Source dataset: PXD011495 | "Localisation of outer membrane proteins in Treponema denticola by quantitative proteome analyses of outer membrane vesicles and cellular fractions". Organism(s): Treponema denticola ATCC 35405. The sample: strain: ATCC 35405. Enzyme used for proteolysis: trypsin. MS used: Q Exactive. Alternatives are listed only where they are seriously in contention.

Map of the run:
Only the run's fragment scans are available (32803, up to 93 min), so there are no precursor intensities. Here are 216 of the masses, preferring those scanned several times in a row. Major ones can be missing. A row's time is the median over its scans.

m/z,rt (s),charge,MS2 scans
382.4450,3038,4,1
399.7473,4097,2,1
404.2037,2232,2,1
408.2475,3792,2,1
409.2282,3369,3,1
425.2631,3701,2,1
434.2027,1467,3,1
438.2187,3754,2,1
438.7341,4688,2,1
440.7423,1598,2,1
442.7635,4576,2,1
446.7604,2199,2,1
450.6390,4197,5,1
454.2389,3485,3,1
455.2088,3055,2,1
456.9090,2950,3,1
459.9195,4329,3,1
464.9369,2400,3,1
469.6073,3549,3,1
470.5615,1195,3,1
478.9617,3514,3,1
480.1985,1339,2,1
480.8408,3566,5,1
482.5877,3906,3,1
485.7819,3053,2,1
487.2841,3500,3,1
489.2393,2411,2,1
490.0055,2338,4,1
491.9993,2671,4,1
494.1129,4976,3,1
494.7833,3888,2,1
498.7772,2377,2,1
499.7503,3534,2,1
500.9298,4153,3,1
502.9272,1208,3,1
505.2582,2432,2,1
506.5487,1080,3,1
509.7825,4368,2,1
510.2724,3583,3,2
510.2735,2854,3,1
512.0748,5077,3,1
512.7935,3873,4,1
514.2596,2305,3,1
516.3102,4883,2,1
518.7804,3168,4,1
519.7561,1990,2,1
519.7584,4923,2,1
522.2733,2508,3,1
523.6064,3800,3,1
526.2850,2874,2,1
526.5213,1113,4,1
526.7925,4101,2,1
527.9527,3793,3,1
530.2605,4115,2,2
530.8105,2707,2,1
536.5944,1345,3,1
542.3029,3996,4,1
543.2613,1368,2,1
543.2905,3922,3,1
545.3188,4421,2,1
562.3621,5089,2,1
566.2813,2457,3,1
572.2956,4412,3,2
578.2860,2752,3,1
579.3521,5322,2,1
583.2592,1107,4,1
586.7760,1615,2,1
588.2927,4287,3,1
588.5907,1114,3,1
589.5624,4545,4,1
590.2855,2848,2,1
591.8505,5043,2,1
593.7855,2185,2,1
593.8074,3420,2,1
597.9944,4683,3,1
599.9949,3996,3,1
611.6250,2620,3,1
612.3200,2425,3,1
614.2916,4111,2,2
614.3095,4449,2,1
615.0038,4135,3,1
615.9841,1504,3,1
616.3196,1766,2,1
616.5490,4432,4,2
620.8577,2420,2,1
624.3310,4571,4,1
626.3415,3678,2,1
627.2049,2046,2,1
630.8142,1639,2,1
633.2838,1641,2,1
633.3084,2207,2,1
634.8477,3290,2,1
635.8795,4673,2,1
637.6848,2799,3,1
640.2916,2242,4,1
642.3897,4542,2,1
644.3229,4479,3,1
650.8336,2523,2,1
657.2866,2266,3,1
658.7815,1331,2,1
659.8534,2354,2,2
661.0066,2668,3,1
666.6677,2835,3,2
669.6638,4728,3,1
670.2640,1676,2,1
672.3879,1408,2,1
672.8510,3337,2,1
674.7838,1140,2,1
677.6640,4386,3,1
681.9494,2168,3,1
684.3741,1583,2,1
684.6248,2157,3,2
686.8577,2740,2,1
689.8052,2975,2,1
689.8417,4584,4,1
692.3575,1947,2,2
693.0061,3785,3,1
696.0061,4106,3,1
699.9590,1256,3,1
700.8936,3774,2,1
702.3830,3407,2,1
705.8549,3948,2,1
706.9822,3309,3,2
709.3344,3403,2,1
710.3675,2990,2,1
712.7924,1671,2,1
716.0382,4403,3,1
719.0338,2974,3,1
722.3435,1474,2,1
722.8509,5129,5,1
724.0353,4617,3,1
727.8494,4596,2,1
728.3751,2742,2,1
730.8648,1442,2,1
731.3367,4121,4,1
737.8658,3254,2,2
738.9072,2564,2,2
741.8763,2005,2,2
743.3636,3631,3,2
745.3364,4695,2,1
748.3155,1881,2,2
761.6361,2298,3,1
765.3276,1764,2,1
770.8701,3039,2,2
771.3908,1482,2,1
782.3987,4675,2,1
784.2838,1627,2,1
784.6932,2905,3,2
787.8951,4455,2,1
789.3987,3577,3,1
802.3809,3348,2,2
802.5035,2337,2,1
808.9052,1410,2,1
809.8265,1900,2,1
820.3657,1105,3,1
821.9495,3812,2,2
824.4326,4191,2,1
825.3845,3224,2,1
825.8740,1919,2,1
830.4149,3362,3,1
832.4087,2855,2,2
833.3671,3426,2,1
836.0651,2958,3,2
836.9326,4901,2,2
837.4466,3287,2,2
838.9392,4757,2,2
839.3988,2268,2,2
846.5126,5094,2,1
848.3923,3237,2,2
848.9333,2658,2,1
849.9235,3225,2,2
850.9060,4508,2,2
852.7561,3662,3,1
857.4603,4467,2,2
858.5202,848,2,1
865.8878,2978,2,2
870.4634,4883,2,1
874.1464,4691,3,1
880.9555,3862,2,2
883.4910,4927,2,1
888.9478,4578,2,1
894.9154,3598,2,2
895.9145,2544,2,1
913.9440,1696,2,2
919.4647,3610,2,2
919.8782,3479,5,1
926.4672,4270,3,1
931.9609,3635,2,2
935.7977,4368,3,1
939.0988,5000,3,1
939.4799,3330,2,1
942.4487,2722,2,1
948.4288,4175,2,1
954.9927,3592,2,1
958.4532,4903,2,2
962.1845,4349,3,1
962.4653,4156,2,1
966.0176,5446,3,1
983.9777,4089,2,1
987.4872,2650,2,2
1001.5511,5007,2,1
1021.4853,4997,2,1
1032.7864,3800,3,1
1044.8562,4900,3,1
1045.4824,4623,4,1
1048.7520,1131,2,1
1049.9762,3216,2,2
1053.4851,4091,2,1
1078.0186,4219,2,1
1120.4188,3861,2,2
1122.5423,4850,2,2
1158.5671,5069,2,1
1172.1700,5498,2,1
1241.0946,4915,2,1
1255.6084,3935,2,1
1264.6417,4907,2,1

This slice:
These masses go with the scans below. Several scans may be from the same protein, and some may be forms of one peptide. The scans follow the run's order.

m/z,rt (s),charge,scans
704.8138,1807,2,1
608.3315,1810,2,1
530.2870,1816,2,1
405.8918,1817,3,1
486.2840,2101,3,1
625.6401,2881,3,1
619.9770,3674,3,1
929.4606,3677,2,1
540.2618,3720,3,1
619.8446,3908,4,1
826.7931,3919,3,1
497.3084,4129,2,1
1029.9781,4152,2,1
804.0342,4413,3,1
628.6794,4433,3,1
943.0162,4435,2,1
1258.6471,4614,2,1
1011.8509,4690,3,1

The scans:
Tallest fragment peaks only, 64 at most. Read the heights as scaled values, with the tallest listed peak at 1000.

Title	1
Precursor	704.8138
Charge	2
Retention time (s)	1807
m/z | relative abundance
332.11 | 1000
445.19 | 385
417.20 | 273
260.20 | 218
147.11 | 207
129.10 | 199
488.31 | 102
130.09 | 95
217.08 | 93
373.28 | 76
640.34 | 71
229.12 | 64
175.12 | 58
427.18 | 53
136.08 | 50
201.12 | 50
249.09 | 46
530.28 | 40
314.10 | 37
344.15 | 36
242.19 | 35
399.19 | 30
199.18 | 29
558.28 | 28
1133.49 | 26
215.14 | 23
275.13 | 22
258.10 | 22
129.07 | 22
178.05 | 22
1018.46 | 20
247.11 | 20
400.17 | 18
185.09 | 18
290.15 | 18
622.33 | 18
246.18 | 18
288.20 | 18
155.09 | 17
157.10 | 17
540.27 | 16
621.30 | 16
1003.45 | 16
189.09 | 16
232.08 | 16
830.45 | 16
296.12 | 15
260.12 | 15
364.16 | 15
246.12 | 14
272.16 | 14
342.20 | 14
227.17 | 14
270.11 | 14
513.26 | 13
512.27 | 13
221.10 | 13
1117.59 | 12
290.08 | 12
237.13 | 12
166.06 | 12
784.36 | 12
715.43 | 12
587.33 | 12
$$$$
What it could be: no reliable match

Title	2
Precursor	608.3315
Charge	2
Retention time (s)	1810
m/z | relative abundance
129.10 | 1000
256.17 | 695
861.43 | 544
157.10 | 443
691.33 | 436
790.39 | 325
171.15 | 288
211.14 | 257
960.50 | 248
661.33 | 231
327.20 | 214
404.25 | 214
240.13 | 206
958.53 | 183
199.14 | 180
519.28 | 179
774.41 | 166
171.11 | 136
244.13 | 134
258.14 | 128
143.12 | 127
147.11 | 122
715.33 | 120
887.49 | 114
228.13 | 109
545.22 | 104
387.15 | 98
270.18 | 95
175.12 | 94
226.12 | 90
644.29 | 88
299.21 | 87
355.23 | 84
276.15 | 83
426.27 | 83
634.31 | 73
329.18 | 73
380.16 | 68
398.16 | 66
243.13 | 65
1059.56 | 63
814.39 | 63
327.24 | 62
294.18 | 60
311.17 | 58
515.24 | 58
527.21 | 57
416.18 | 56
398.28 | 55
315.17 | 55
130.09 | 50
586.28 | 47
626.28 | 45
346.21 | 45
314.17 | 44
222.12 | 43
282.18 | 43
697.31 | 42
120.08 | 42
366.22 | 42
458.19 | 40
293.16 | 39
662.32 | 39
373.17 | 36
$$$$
What it could be:
* GVVVAVGDDKEK (0.99)
Protein: Co-chaperonin GroES (groES, Q73P65)
Fragment ions: 147.11 y1 +K, 276.15 y2 +E, 404.25 y3 +K, 519.28 y4 +D, 634.31 y5 +D, 691.33 y6 +G, 790.39 y7 +V, 861.43 y8 +A, 960.50 y9 +V, 1059.56 y10 +V, 157.10 b2 +GV, 256.17 b3 +V, 355.23 b4 +V, 426.27 b5 +A, 130.09 y1-NH3, 258.14 y2-H2O, 129.10 a2, 327.24 a4, 398.28 a5, 143.12 internal-VA-CO, 171.11 internal-VA, 171.15 internal-VV-CO, 199.14 internal-VV, 228.13 internal-AVG, 244.13 internal-DK, 270.18 internal-VVA, 327.20 internal-VAVG, 373.17 internal-DKE, 387.15 internal-VGDD, 416.18 internal-GDDK

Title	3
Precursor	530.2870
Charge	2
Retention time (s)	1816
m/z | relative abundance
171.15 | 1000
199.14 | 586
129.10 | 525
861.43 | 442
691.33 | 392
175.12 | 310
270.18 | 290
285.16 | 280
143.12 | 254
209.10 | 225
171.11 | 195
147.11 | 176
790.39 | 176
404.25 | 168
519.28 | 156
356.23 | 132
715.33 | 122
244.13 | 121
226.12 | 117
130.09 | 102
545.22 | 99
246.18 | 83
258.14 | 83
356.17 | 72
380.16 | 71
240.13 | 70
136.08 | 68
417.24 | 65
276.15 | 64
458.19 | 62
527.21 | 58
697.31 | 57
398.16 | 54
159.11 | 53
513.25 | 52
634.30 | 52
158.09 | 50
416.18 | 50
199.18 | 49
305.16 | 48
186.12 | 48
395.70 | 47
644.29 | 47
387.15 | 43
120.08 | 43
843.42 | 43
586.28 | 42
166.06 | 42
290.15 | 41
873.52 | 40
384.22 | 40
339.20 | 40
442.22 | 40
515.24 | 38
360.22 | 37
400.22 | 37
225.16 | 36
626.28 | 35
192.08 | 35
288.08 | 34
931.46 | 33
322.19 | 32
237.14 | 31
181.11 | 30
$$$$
Compared with scan 2, the neutral mass is about 156.09 Da lighter. The peaks in common include scan 2's y1, y2, y3, y4, y5, y6, y7 and y8. Moved by the same mass: that scan's b4 to 199.14 (b2 here), b5 to 270.18 (b3 here).
What it could be:
* VVAVGDDKEK (0.99)
Protein: Co-chaperonin GroES (groES, Q73P65)
Fragment ions: 147.11 y1 +K, 276.15 y2 +E, 404.25 y3 +K, 519.28 y4 +D, 634.30 y5 +D, 691.33 y6 +G, 790.39 y7 +V, 395.70 y7++, 861.43 y8 +A, 199.14 b2 +VV, 270.18 b3 +A, 129.10 y1-H2O, 130.09 y1-NH3, 258.14 y2-H2O, 843.42 y8-H2O, 171.15 a2, 143.12 internal-VA-CO, 171.11 internal-VA, 244.13 internal-DK, 288.08 internal-GDD, 387.15 internal-VGDD, 416.18 internal-GDDK

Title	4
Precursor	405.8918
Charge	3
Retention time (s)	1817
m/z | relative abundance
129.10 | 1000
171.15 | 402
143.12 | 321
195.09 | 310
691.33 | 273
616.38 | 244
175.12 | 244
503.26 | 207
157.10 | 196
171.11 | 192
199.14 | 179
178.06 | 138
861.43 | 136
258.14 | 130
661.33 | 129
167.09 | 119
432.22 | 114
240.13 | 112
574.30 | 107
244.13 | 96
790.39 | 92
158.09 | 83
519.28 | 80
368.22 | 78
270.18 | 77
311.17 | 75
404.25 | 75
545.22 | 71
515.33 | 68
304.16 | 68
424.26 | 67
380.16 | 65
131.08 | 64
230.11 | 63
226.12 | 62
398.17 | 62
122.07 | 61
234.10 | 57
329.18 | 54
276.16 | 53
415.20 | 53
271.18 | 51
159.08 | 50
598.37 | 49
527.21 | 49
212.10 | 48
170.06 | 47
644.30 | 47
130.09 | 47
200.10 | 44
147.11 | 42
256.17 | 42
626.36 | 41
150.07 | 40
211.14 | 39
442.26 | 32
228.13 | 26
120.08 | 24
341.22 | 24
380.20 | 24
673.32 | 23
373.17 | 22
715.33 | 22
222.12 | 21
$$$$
Same neutral mass as scan 2, in a different charge state and at about the same time. Recurring here: scan 2's b3, y1, y2, y3, y4, y6, y7 and y8.
What it could be:
* GVVVAVGDDKEK (0.99)
Protein: Co-chaperonin GroES (groES, Q73P65)
Fragment ions: 147.11 y1 +K, 276.16 y2 +E, 404.25 y3 +K, 519.28 y4 +D, 691.33 y6 +GD, 790.39 y7 +V, 861.43 y8 +A, 157.10 b2 +GV, 256.17 b3 +V, 130.09 y1-NH3, 258.14 y2-H2O, 673.32 y6-H2O, 129.10 a2, 228.13 internal-AVG, 270.18 internal-VVA, 373.17 internal-DKE

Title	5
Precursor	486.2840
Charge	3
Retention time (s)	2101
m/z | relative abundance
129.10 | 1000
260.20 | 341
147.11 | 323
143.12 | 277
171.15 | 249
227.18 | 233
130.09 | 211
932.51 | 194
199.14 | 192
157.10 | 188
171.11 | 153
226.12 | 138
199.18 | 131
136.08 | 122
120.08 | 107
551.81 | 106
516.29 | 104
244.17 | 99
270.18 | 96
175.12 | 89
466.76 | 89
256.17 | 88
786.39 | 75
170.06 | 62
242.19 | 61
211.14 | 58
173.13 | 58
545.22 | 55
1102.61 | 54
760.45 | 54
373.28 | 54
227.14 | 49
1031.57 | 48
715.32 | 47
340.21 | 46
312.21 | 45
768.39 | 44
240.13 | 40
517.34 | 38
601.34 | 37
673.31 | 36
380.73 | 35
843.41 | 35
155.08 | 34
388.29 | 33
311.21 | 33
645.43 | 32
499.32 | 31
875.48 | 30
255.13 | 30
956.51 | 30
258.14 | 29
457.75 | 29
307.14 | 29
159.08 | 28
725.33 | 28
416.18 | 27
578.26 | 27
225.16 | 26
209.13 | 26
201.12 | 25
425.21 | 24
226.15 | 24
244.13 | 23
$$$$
Compared with scan 4, the neutral mass is about 241.18 Da heavier. The peaks in common include that scan's b2, b3 and y1. Shifted by that mass: that scan's y2 to 517.34 (y4 here), y3 to 645.43 (y5 here), y4 to 760.45 (y6 here), y6 to 932.51 (y8 here), y7 to 1031.57 (y9 here).
What it could be:
* GVVVAVGDDKEKIK (0.99)
Protein: Co-chaperonin GroES (groES, Q73P65)
Fragment ions: 147.11 y1 +K, 260.20 y2 +I, 388.29 y3 +K, 517.34 y4 +E, 645.43 y5 +K, 760.45 y6 +D, 380.73 y6++, 875.48 y7 +D, 932.51 y8 +G, 466.76 y8++, 1031.57 y9 +V, 516.29 y9++, 1102.61 y10 +A, 551.81 y10++, 601.34 y11++ +V, 157.10 b2 +GV, 256.17 b3 +V, 130.09 y1-NH3, 242.19 y2-H2O, 499.32 y4-H2O, 457.75 y8-H2O++, 129.10 a2, 143.12 internal-VA-CO, 171.11 internal-VA, 171.15 internal-VV-CO, 199.14 internal-VV, 240.13 internal-KE-H2O, 244.13 internal-DK, 258.14 internal-KE, 270.18 internal-VVA, 416.18 internal-GDDK

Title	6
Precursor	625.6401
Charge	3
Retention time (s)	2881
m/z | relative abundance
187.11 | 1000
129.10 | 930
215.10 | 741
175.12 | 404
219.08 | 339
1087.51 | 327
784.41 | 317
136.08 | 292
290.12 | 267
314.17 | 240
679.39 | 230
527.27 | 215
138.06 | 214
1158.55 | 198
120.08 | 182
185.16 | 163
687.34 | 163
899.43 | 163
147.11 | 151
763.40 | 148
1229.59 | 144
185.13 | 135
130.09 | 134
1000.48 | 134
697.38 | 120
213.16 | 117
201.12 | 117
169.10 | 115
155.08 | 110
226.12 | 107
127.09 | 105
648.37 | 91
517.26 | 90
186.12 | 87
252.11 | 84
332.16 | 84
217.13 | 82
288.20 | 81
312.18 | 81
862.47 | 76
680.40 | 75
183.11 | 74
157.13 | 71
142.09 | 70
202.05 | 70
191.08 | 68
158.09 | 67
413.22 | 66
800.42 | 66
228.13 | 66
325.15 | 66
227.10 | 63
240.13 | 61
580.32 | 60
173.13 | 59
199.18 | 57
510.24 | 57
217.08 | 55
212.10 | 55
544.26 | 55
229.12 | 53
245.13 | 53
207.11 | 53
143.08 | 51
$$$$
What it could be:
* DVVLAM[+15.9949]AASTDSGINTHR picked at isotope +1 (0.99)
Protein: Uridine phosphorylase (deoD, Q73QI0)
Fragment ions: 175.12 y1 +R, 312.18 y2 +H, 413.22 y3 +T, 527.27 y4 +N, 697.38 y6 +GI, 784.41 y7 +S, 899.43 y8 +D, 1000.48 y9 +T, 1087.51 y10 +S, 544.26 y10++, 1158.55 y11 +A, 1229.59 y12 +A, 215.10 b2 +DV, 314.17 b3 +V, 158.09 y1-NH3, 510.24 y4-NH3, 187.11 a2, 143.08 internal-AA, 157.13 internal-LA-CO, 185.13 internal-LA, 185.16 internal-VL-CO, 191.08 internal-AM[+15.9949]-CO, 213.16 internal-VL, 217.08 internal-TD, 219.08 internal-AM[+15.9949], 228.13 internal-IN, 290.12 internal-AM[+15.9949]A, 332.16 internal-LAM[+15.9949]

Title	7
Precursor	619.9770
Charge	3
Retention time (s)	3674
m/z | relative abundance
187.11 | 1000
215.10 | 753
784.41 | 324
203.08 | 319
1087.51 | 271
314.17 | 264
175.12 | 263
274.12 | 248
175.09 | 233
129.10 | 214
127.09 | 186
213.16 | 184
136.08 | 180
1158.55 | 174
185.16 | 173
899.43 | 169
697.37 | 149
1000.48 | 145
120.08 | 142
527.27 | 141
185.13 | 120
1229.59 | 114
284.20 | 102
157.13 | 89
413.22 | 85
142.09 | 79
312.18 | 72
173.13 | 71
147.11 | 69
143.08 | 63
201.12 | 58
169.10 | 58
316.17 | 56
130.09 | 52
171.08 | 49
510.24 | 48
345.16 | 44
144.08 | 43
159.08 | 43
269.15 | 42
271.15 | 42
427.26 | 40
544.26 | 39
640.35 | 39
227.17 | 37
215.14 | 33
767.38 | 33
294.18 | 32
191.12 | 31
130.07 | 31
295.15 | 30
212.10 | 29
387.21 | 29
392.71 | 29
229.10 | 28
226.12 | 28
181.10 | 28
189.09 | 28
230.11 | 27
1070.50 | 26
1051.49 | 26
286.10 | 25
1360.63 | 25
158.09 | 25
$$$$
What it could be:
* DVVLAMAASTDSGINTHR (0.99)
Protein: Uridine phosphorylase (deoD, Q73QI0)
Fragment ions: 175.12 y1 +R, 312.18 y2 +H, 413.22 y3 +T, 527.27 y4 +N, 640.35 y5 +I, 697.37 y6 +G, 784.41 y7 +S, 392.71 y7++, 899.43 y8 +D, 1000.48 y9 +T, 1087.51 y10 +S, 544.26 y10++, 1158.55 y11 +A, 1229.59 y12 +A, 1360.63 y13 +M, 215.10 b2 +DV, 314.17 b3 +V, 427.26 b4 +L, 158.09 y1-NH3, 295.15 y2-NH3, 510.24 y4-NH3, 767.38 y7-NH3, 187.11 a2, 143.08 internal-AA, 157.13 internal-LA-CO, 159.08 internal-AS, 171.08 internal-ST-H2O, 175.09 internal-AM-CO, 185.13 internal-LA, 185.16 internal-VL-CO, 189.09 internal-ST, 203.08 internal-AM, 212.10 internal-AAS-H2O, 213.16 internal-VL, 230.11 internal-AAS, 274.12 internal-AMA, 284.20 internal-VLA, 316.17 internal-LAM, 345.16 internal-AMAA, 387.21 internal-LAMA

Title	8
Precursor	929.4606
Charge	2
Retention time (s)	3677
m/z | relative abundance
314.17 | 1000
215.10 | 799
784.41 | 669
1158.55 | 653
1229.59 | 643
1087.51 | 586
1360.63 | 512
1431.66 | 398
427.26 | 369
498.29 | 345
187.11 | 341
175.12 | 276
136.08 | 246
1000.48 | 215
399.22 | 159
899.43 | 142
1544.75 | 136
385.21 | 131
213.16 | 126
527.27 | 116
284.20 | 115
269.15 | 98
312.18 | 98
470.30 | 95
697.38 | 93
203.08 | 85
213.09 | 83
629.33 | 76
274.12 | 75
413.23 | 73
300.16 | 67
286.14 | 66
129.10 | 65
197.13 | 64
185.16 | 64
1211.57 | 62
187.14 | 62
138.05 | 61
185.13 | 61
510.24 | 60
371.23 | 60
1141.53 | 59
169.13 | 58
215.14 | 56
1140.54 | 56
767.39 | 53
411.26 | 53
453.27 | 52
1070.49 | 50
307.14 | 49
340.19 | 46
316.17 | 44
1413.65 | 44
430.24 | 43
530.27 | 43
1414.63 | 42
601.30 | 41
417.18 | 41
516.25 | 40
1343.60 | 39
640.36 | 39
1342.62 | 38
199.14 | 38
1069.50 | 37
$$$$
Same neutral mass as scan 7, at another charge and at about the same time. The peaks in common include that scan's y6, y7, y8, y9, y10, y11, y12 and y13.
What it could be:
* DVVLAMAASTDSGINTHR (0.99)
Protein: Uridine phosphorylase (deoD, Q73QI0)
Fragment ions: 175.12 y1 +R, 312.18 y2 +H, 413.23 y3 +T, 527.27 y4 +N, 697.38 y6 +GI, 784.41 y7 +S, 899.43 y8 +D, 1000.48 y9 +T, 1087.51 y10 +S, 1158.55 y11 +A, 1229.59 y12 +A, 1360.63 y13 +M, 1431.66 y14 +A, 1544.75 y15 +L, 215.10 b2 +DV, 314.17 b3 +V, 427.26 b4 +L, 498.29 b5 +A, 629.33 b6 +M, 510.24 y4-NH3, 767.39 y7-NH3, 1069.50 y10-H2O, 1070.49 y10-NH3, 1140.54 y11-H2O, 1141.53 y11-NH3, 1211.57 y12-H2O, 1342.62 y13-H2O, 1343.60 y13-NH3, 1413.65 y14-H2O, 1414.63 y14-NH3, 187.11 a2, 185.13 internal-LA, 185.16 internal-VL-CO, 199.14 internal-VV, 203.08 internal-AM, 213.16 internal-VL, 274.12 internal-AMA, 284.20 internal-VLA

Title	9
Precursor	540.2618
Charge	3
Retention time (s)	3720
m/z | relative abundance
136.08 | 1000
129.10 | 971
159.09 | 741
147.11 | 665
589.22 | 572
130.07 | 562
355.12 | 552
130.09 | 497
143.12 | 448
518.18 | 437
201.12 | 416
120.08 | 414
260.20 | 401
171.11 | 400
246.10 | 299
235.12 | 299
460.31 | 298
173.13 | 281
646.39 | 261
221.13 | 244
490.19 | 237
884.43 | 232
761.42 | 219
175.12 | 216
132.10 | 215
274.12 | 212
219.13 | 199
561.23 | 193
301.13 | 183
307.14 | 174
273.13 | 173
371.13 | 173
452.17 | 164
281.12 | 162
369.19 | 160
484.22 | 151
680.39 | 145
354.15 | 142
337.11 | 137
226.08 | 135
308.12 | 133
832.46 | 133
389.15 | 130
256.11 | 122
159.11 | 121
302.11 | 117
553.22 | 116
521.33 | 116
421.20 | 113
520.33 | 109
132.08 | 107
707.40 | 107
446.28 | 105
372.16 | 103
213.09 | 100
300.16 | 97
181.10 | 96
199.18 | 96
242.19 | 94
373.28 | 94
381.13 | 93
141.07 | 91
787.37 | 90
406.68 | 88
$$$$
What it could be:
* GC[+57.0215]HYAPTADWSLLK (0.99)
Protein: Uridine phosphorylase (deoD, Q73QI0)
Fragment ions: 147.11 y1 +K, 260.20 y2 +L, 373.28 y3 +L, 460.31 y4 +S, 646.39 y5 +W, 761.42 y6 +D, 832.46 y7 +A, 355.12 b3 +GC[+57.0215]H, 518.18 b4 +Y, 589.22 b5 +A, 129.10 y1-H2O, 130.09 y1-NH3, 242.19 y2-H2O, 337.11 b3-H2O, 490.19 a4, 561.23 a5, 372.16 internal-HYA, 389.15 internal-DWS, 136.08 imm Y, 159.09 imm W

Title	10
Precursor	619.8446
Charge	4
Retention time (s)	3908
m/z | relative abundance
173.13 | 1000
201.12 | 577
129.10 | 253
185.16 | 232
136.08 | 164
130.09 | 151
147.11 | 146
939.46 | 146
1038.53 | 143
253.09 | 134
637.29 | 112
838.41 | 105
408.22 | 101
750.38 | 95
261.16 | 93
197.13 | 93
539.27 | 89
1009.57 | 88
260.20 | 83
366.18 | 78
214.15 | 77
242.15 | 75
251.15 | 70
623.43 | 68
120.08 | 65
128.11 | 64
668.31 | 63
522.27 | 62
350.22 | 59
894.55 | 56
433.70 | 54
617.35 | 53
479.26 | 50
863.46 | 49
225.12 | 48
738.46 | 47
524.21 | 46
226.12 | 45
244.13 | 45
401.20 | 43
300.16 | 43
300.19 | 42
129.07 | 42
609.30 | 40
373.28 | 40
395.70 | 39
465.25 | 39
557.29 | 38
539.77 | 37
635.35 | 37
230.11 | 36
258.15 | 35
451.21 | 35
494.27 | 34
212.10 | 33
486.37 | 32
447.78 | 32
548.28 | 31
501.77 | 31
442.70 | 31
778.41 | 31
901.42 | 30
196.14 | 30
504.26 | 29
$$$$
What it could be:
* VIHDKYAGTQIQIDGVDHLILK (0.99)
Protein: Co-chaperonin GroES (groES, Q73P65)
Fragment ions: 147.11 y1 +K, 260.20 y2 +L, 373.28 y3 +I, 486.37 y4 +L, 623.43 y5 +H, 738.46 y6 +D, 894.55 y8 +GV, 447.78 y8++, 1009.57 y9 +D, 350.22 b3 +VIH, 465.25 b4 +D, 557.29 b10++, 129.10 y1-H2O, 130.09 y1-NH3, 617.35 y11-NH3++, 548.28 b10-H2O++, 185.16 a2, 212.10 internal-AGT-H2O, 230.11 internal-AGT, 366.18 internal-IHD, 479.26 internal-DHLI, 136.08 imm Y
Apparently also in the isolation window: TVVTGIEMFNK/2 at m/z 619.83, with 201.12 b2, 261.16 y2, 300.19 b3, 408.22 y3, 539.27 y4, 668.31 y5, 838.41 y7, 939.46 y8, 1038.53 y9

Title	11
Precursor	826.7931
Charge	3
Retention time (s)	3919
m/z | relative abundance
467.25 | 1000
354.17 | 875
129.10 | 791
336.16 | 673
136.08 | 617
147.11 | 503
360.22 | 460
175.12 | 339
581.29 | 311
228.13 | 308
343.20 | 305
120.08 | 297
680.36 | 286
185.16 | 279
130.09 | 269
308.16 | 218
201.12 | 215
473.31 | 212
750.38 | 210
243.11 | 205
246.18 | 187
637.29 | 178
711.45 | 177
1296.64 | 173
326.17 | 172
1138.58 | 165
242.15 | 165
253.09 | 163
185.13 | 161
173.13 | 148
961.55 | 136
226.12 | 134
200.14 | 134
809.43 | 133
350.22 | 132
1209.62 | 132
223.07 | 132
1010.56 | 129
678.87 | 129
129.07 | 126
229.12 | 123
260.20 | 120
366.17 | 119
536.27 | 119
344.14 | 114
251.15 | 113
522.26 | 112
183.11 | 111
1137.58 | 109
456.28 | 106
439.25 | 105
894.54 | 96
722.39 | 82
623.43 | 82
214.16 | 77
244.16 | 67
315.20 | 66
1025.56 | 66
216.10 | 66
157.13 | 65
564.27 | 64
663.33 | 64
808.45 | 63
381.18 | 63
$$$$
What it could be:
* VIHDKYAGTQIQIDGVDHLILK picked at isotope +2 (0.60)
Protein: Co-chaperonin GroES (groES, Q73P65), if the peptide is right
Fragment ions: 147.11 y1 +K, 260.20 y2 +L, 623.43 y5 +HLI, 894.54 y8 +GVD, 350.22 b3 +VIH, 129.10 y1-H2O, 130.09 y1-NH3, 439.25 y8-NH3++, 809.43 b7-H2O, 1209.62 b11-NH3, 185.16 a2, 136.08 imm Y

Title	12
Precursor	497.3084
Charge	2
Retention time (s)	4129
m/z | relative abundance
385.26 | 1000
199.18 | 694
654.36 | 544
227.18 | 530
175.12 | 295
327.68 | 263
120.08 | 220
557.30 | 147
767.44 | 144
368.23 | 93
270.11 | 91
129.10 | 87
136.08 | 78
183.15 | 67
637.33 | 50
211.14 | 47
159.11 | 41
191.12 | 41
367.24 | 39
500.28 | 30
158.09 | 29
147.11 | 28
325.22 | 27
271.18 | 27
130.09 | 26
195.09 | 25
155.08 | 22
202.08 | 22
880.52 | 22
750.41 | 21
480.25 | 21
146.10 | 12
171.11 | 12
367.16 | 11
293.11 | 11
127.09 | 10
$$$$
What it could be:
* ILLPGDPLR (0.99)
Protein: Uridine phosphorylase (deoD, Q73QI0)
Fragment ions: 175.12 y1 +R, 385.26 y3 +PL, 500.28 y4 +D, 557.30 y5 +G, 654.36 y6 +P, 327.68 y6++, 767.44 y7 +L, 880.52 y8 +L, 227.18 b2 +IL, 158.09 y1-NH3, 271.18 y2-NH3, 367.24 y3-H2O, 368.23 y3-NH3, 637.33 y6-NH3, 750.41 y7-NH3, 199.18 a2, 127.09 internal-PG-CO, 155.08 internal-PG, 183.15 internal-LP-CO, 211.14 internal-LP, 270.11 internal-PGD, 367.16 internal-PGDP

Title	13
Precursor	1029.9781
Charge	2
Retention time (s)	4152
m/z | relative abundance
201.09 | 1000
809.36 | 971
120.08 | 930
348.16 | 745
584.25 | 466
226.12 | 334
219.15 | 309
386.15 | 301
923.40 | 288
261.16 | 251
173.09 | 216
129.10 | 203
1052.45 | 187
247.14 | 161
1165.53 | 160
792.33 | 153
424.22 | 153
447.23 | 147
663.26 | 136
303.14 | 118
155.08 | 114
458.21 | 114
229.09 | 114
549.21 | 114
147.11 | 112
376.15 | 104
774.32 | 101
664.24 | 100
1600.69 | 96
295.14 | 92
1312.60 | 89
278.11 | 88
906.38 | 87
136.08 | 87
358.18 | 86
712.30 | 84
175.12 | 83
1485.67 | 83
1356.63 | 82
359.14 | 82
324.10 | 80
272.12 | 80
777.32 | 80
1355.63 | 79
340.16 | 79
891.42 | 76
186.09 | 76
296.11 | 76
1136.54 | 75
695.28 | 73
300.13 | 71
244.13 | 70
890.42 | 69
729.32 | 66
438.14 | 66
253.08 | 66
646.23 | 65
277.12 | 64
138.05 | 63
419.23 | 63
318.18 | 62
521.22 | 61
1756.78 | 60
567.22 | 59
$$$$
What it could be:
* AEFVANNFLENPQC[+57.0215]YNK picked at isotope +1 (0.98)
Protein: Uridine phosphorylase (deoD, Q73QI0)
Fragment ions: 147.11 y1 +K, 261.16 y2 +N, 424.22 y3 +Y, 584.25 y4 +C[+57.0215], 712.30 y5 +Q, 809.36 y6 +P, 923.40 y7 +N, 1052.45 y8 +E, 1165.53 y9 +L, 1312.60 y10 +F, 201.09 b2 +AE, 348.16 b3 +F, 447.23 b4 +V, 129.10 y1-H2O, 244.13 y2-NH3, 567.22 y4-NH3, 695.28 y5-NH3, 792.33 y6-NH3, 906.38 y7-NH3, 729.32 b7-NH3, 173.09 a2, 419.23 a4, 186.09 internal-AN, 219.15 internal-FV-CO, 226.12 internal-PQ, 229.09 internal-NN, 247.14 internal-FV, 277.12 internal-EF, 278.11 internal-YN, 296.11 internal-C[+57.0215]Y-CO, 300.13 internal-ANN, 318.18 internal-FVA, 324.10 internal-C[+57.0215]Y, 340.16 internal-NPQ, 386.15 internal-PQC[+57.0215], 438.14 internal-C[+57.0215]YN, 549.21 internal-PQC[+57.0215]Y, 663.26 internal-PQC[+57.0215]YN, 120.08 imm F, 136.08 imm Y

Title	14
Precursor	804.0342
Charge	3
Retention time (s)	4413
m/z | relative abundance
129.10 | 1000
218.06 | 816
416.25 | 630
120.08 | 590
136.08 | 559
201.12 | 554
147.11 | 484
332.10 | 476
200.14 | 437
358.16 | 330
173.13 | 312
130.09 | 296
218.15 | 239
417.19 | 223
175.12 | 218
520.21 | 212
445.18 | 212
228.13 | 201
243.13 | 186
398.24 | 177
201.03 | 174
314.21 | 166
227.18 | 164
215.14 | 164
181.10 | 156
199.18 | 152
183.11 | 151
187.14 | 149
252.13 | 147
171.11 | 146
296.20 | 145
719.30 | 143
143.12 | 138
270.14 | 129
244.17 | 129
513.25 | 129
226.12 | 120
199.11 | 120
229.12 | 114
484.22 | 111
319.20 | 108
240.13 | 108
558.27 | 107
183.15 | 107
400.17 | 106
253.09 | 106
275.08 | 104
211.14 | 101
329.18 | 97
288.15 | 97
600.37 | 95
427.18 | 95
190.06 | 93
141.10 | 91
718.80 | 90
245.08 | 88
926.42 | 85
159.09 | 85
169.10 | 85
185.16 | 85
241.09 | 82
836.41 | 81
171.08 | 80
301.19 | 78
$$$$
What it could be: unassigned

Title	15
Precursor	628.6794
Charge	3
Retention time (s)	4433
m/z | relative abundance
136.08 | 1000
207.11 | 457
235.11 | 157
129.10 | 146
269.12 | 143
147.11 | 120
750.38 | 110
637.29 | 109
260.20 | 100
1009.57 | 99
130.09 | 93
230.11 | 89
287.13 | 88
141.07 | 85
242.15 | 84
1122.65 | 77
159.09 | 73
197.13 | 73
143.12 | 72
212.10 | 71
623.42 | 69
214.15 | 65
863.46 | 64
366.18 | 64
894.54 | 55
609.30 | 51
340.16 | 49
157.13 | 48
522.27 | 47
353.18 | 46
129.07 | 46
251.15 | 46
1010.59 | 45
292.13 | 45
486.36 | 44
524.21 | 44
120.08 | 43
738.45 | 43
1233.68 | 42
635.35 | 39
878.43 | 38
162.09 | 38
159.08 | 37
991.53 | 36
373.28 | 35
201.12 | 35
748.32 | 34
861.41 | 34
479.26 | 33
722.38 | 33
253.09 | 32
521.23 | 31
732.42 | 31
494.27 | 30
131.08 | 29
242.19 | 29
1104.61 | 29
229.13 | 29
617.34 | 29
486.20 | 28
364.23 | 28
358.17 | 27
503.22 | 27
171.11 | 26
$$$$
Against scan 10, the neutral mass is about 592.33 Da lighter. Shared peaks include that scan's y1, y2, y3, y4, y5, y6, y8 and y9.
What it could be:
* YAGTQIQIDGVDHLILK (0.99)
Protein: Co-chaperonin GroES (groES, Q73P65)
Fragment ions: 147.11 y1 +K, 260.20 y2 +L, 373.28 y3 +I, 486.36 y4 +L, 623.42 y5 +H, 738.45 y6 +D, 894.54 y8 +GV, 1009.57 y9 +D, 1122.65 y10 +I, 235.11 b2 +YA, 292.13 b3 +G, 521.23 b5 +TQ, 129.10 y1-H2O, 130.09 y1-NH3, 242.19 y2-H2O, 1233.68 y11-NH3, 617.34 y11-NH3++, 503.22 b5-H2O, 207.11 a2, 129.07 internal-AG, 131.08 internal-GT-CO, 141.07 internal-GT-H2O, 159.08 internal-GT, 212.10 internal-TQ-H2O, 214.15 internal-QI-CO, 230.11 internal-TQ, 242.15 internal-QI, 251.15 internal-HL, 253.09 internal-DH, 269.12 internal-GTQ-H2O, 287.13 internal-GTQ, 358.17 internal-AGTQ, 364.23 internal-HLI, 366.18 internal-DHL, 479.26 internal-DHLI, 136.08 imm Y

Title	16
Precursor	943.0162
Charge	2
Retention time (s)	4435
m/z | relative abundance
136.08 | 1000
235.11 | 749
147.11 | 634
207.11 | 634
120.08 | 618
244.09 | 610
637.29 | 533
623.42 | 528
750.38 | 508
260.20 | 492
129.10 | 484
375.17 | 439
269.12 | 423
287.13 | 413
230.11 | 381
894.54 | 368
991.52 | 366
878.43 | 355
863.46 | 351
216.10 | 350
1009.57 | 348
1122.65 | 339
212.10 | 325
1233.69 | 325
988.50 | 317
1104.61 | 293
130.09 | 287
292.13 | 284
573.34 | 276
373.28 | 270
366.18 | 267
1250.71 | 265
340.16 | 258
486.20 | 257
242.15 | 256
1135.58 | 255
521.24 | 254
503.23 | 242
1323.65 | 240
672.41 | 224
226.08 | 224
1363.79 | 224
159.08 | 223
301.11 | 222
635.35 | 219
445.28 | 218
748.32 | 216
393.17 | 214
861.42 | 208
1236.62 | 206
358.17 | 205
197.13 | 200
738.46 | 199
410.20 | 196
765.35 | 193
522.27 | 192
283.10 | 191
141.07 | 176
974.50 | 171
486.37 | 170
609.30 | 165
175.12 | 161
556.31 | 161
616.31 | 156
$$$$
What it could be:
* YAGTQIQIDGVDHLILK picked at isotope +1 (0.99)
Protein: Co-chaperonin GroES (groES, Q73P65)
Fragment ions: 147.11 y1 +K, 260.20 y2 +L, 373.28 y3 +I, 486.37 y4 +L, 623.42 y5 +H, 738.46 y6 +D, 894.54 y8 +GV, 1009.57 y9 +D, 1122.65 y10 +I, 1250.71 y11 +Q, 1363.79 y12 +I, 235.11 b2 +YA, 292.13 b3 +G, 393.17 b4 +T, 521.24 b5 +Q, 129.10 y1-H2O, 130.09 y1-NH3, 1233.69 y11-NH3, 375.17 b4-H2O, 503.23 b5-H2O, 616.31 b6-H2O, 207.11 a2, 141.07 internal-GT-H2O, 159.08 internal-GT, 212.10 internal-TQ-H2O, 230.11 internal-TQ, 242.15 internal-QI, 269.12 internal-GTQ-H2O, 287.13 internal-GTQ, 358.17 internal-AGTQ, 366.18 internal-DHL, 136.08 imm Y

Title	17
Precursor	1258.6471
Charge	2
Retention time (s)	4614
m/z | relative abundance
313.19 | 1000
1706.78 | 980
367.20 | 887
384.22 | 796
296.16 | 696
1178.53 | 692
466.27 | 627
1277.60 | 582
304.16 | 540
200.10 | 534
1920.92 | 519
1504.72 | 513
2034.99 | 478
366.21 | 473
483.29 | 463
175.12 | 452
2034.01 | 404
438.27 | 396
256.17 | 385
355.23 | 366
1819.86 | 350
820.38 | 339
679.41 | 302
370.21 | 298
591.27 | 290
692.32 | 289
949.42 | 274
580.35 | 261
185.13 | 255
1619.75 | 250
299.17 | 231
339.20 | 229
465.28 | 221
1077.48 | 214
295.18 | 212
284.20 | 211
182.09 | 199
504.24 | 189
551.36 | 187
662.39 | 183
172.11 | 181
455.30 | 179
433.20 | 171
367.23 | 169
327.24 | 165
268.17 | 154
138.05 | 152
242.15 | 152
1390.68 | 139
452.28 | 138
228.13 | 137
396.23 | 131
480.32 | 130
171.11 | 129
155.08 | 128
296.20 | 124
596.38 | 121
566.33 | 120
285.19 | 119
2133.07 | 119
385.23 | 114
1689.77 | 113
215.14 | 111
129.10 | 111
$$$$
What it could be:
* QALAVLTISDNIVTQEQTSAEER (0.99)
Protein: Uridine phosphorylase (deoD, Q73QI0)
Fragment ions: 175.12 y1 +R, 304.16 y2 +E, 433.20 y3 +E, 504.24 y4 +A, 591.27 y5 +S, 692.32 y6 +T, 820.38 y7 +Q, 949.42 y8 +E, 1077.48 y9 +Q, 1178.53 y10 +T, 1277.60 y11 +V, 1390.68 y12 +I, 1504.72 y13 +N, 1619.75 y14 +D, 1706.78 y15 +S, 1819.86 y16 +I, 1920.92 y17 +T, 2034.01 y18 +L, 2133.07 y19 +V, 200.10 b2 +QA, 313.19 b3 +L, 384.22 b4 +A, 483.29 b5 +V, 596.38 b6 +L, 1689.77 y15-NH3, 182.09 b2-H2O, 295.18 b3-H2O, 296.16 b3-NH3, 366.21 b4-H2O, 367.20 b4-NH3, 465.28 b5-H2O, 466.27 b5-NH3, 679.41 b7-H2O, 172.11 a2, 285.19 a3, 455.30 a5, 171.11 internal-AV, 185.13 internal-AL, 215.14 internal-LT, 228.13 internal-NI, 256.17 internal-ALA, 284.20 internal-LAV, 355.23 internal-ALAV

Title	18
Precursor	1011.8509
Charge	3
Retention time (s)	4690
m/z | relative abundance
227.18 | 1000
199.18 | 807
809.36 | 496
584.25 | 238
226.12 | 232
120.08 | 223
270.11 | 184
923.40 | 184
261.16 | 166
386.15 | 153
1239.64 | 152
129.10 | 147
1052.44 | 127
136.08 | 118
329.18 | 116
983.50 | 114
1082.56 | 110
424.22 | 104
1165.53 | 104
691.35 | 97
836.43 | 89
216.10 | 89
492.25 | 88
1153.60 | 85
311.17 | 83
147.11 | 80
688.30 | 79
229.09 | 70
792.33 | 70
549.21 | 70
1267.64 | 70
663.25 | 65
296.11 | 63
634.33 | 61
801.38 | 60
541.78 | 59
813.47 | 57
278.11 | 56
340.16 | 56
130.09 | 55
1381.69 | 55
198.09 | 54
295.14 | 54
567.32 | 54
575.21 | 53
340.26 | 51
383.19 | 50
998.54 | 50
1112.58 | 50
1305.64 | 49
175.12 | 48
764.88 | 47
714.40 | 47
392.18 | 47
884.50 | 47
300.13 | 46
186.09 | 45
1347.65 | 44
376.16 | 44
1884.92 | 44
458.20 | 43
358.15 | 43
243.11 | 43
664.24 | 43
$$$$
What it could be:
* ILLPGDPLRAEFVANNFLENPQC[+57.0215]YNK picked at isotope +1 (0.85)
Protein: Uridine phosphorylase (deoD, Q73QI0)
Fragment ions: 147.11 y1 +K, 261.16 y2 +N, 424.22 y3 +Y, 584.25 y4 +C[+57.0215], 809.36 y6 +PQ, 923.40 y7 +N, 1052.44 y8 +E, 1165.53 y9 +L, 227.18 b2 +IL, 340.26 b3 +L, 1112.58 b20++, 129.10 y1-H2O, 130.09 y1-NH3, 792.33 y6-NH3, 199.18 a2, 186.09 internal-AN, 226.12 internal-PQ, 229.09 internal-NN, 270.11 internal-PGD, 278.11 internal-YN, 300.13 internal-ANN, 340.16 internal-NPQ, 376.16 internal-NNF, 383.19 internal-LPGD, 386.15 internal-PQC[+57.0215], 549.21 internal-PQC[+57.0215]Y, 567.32 internal-PLRAE, 663.25 internal-PQC[+57.0215]YN, 714.40 internal-PLRAEF, 120.08 imm F, 136.08 imm Y

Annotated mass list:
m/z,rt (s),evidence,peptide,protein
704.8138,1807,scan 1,unassigned,-
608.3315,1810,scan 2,GVVVAVGDDKEK,groES
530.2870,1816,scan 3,VVAVGDDKEK,groES
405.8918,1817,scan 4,GVVVAVGDDKEK,groES
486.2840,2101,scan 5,GVVVAVGDDKEKIK,groES
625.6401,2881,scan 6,DVVLAM[+15.9949]AASTDSGINTHR picked at isotope +1,deoD
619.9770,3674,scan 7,DVVLAMAASTDSGINTHR,deoD
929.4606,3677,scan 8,DVVLAMAASTDSGINTHR,deoD
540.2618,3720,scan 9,GC[+57.0215]HYAPTADWSLLK,deoD
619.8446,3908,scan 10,VIHDKYAGTQIQIDGVDHLILK,groES
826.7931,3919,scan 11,VIHDKYAGTQIQIDGVDHLILK picked at isotope +2 (uncertain),"groES, if the peptide is right"
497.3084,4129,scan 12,ILLPGDPLR,deoD
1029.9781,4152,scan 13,AEFVANNFLENPQC[+57.0215]YNK picked at isotope +1,deoD
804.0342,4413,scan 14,unassigned,-
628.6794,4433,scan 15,YAGTQIQIDGVDHLILK,groES
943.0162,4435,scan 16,YAGTQIQIDGVDHLILK picked at isotope +1,groES
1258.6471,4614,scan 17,QALAVLTISDNIVTQEQTSAEER,deoD
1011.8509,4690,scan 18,ILLPGDPLRAEFVANNFLENPQC[+57.0215]YNK picked at isotope +1,deoD

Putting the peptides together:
- Scans 2, 3, 4, 5, 10, 15 and 16: 5 peptides of Co-chaperonin GroES (groES, Q73P65). These scans cover residues 38-51 and 58-79 of its 88 residues. Scan 11 may belong here too.
- Scans 6, 7, 8, 9, 12, 13, 17 and 18: 6 peptides of Uridine phosphorylase (deoD, Q73QI0). These scans cover residues 16-41, 102-119, 122-135 and 194-216 of its 233 residues.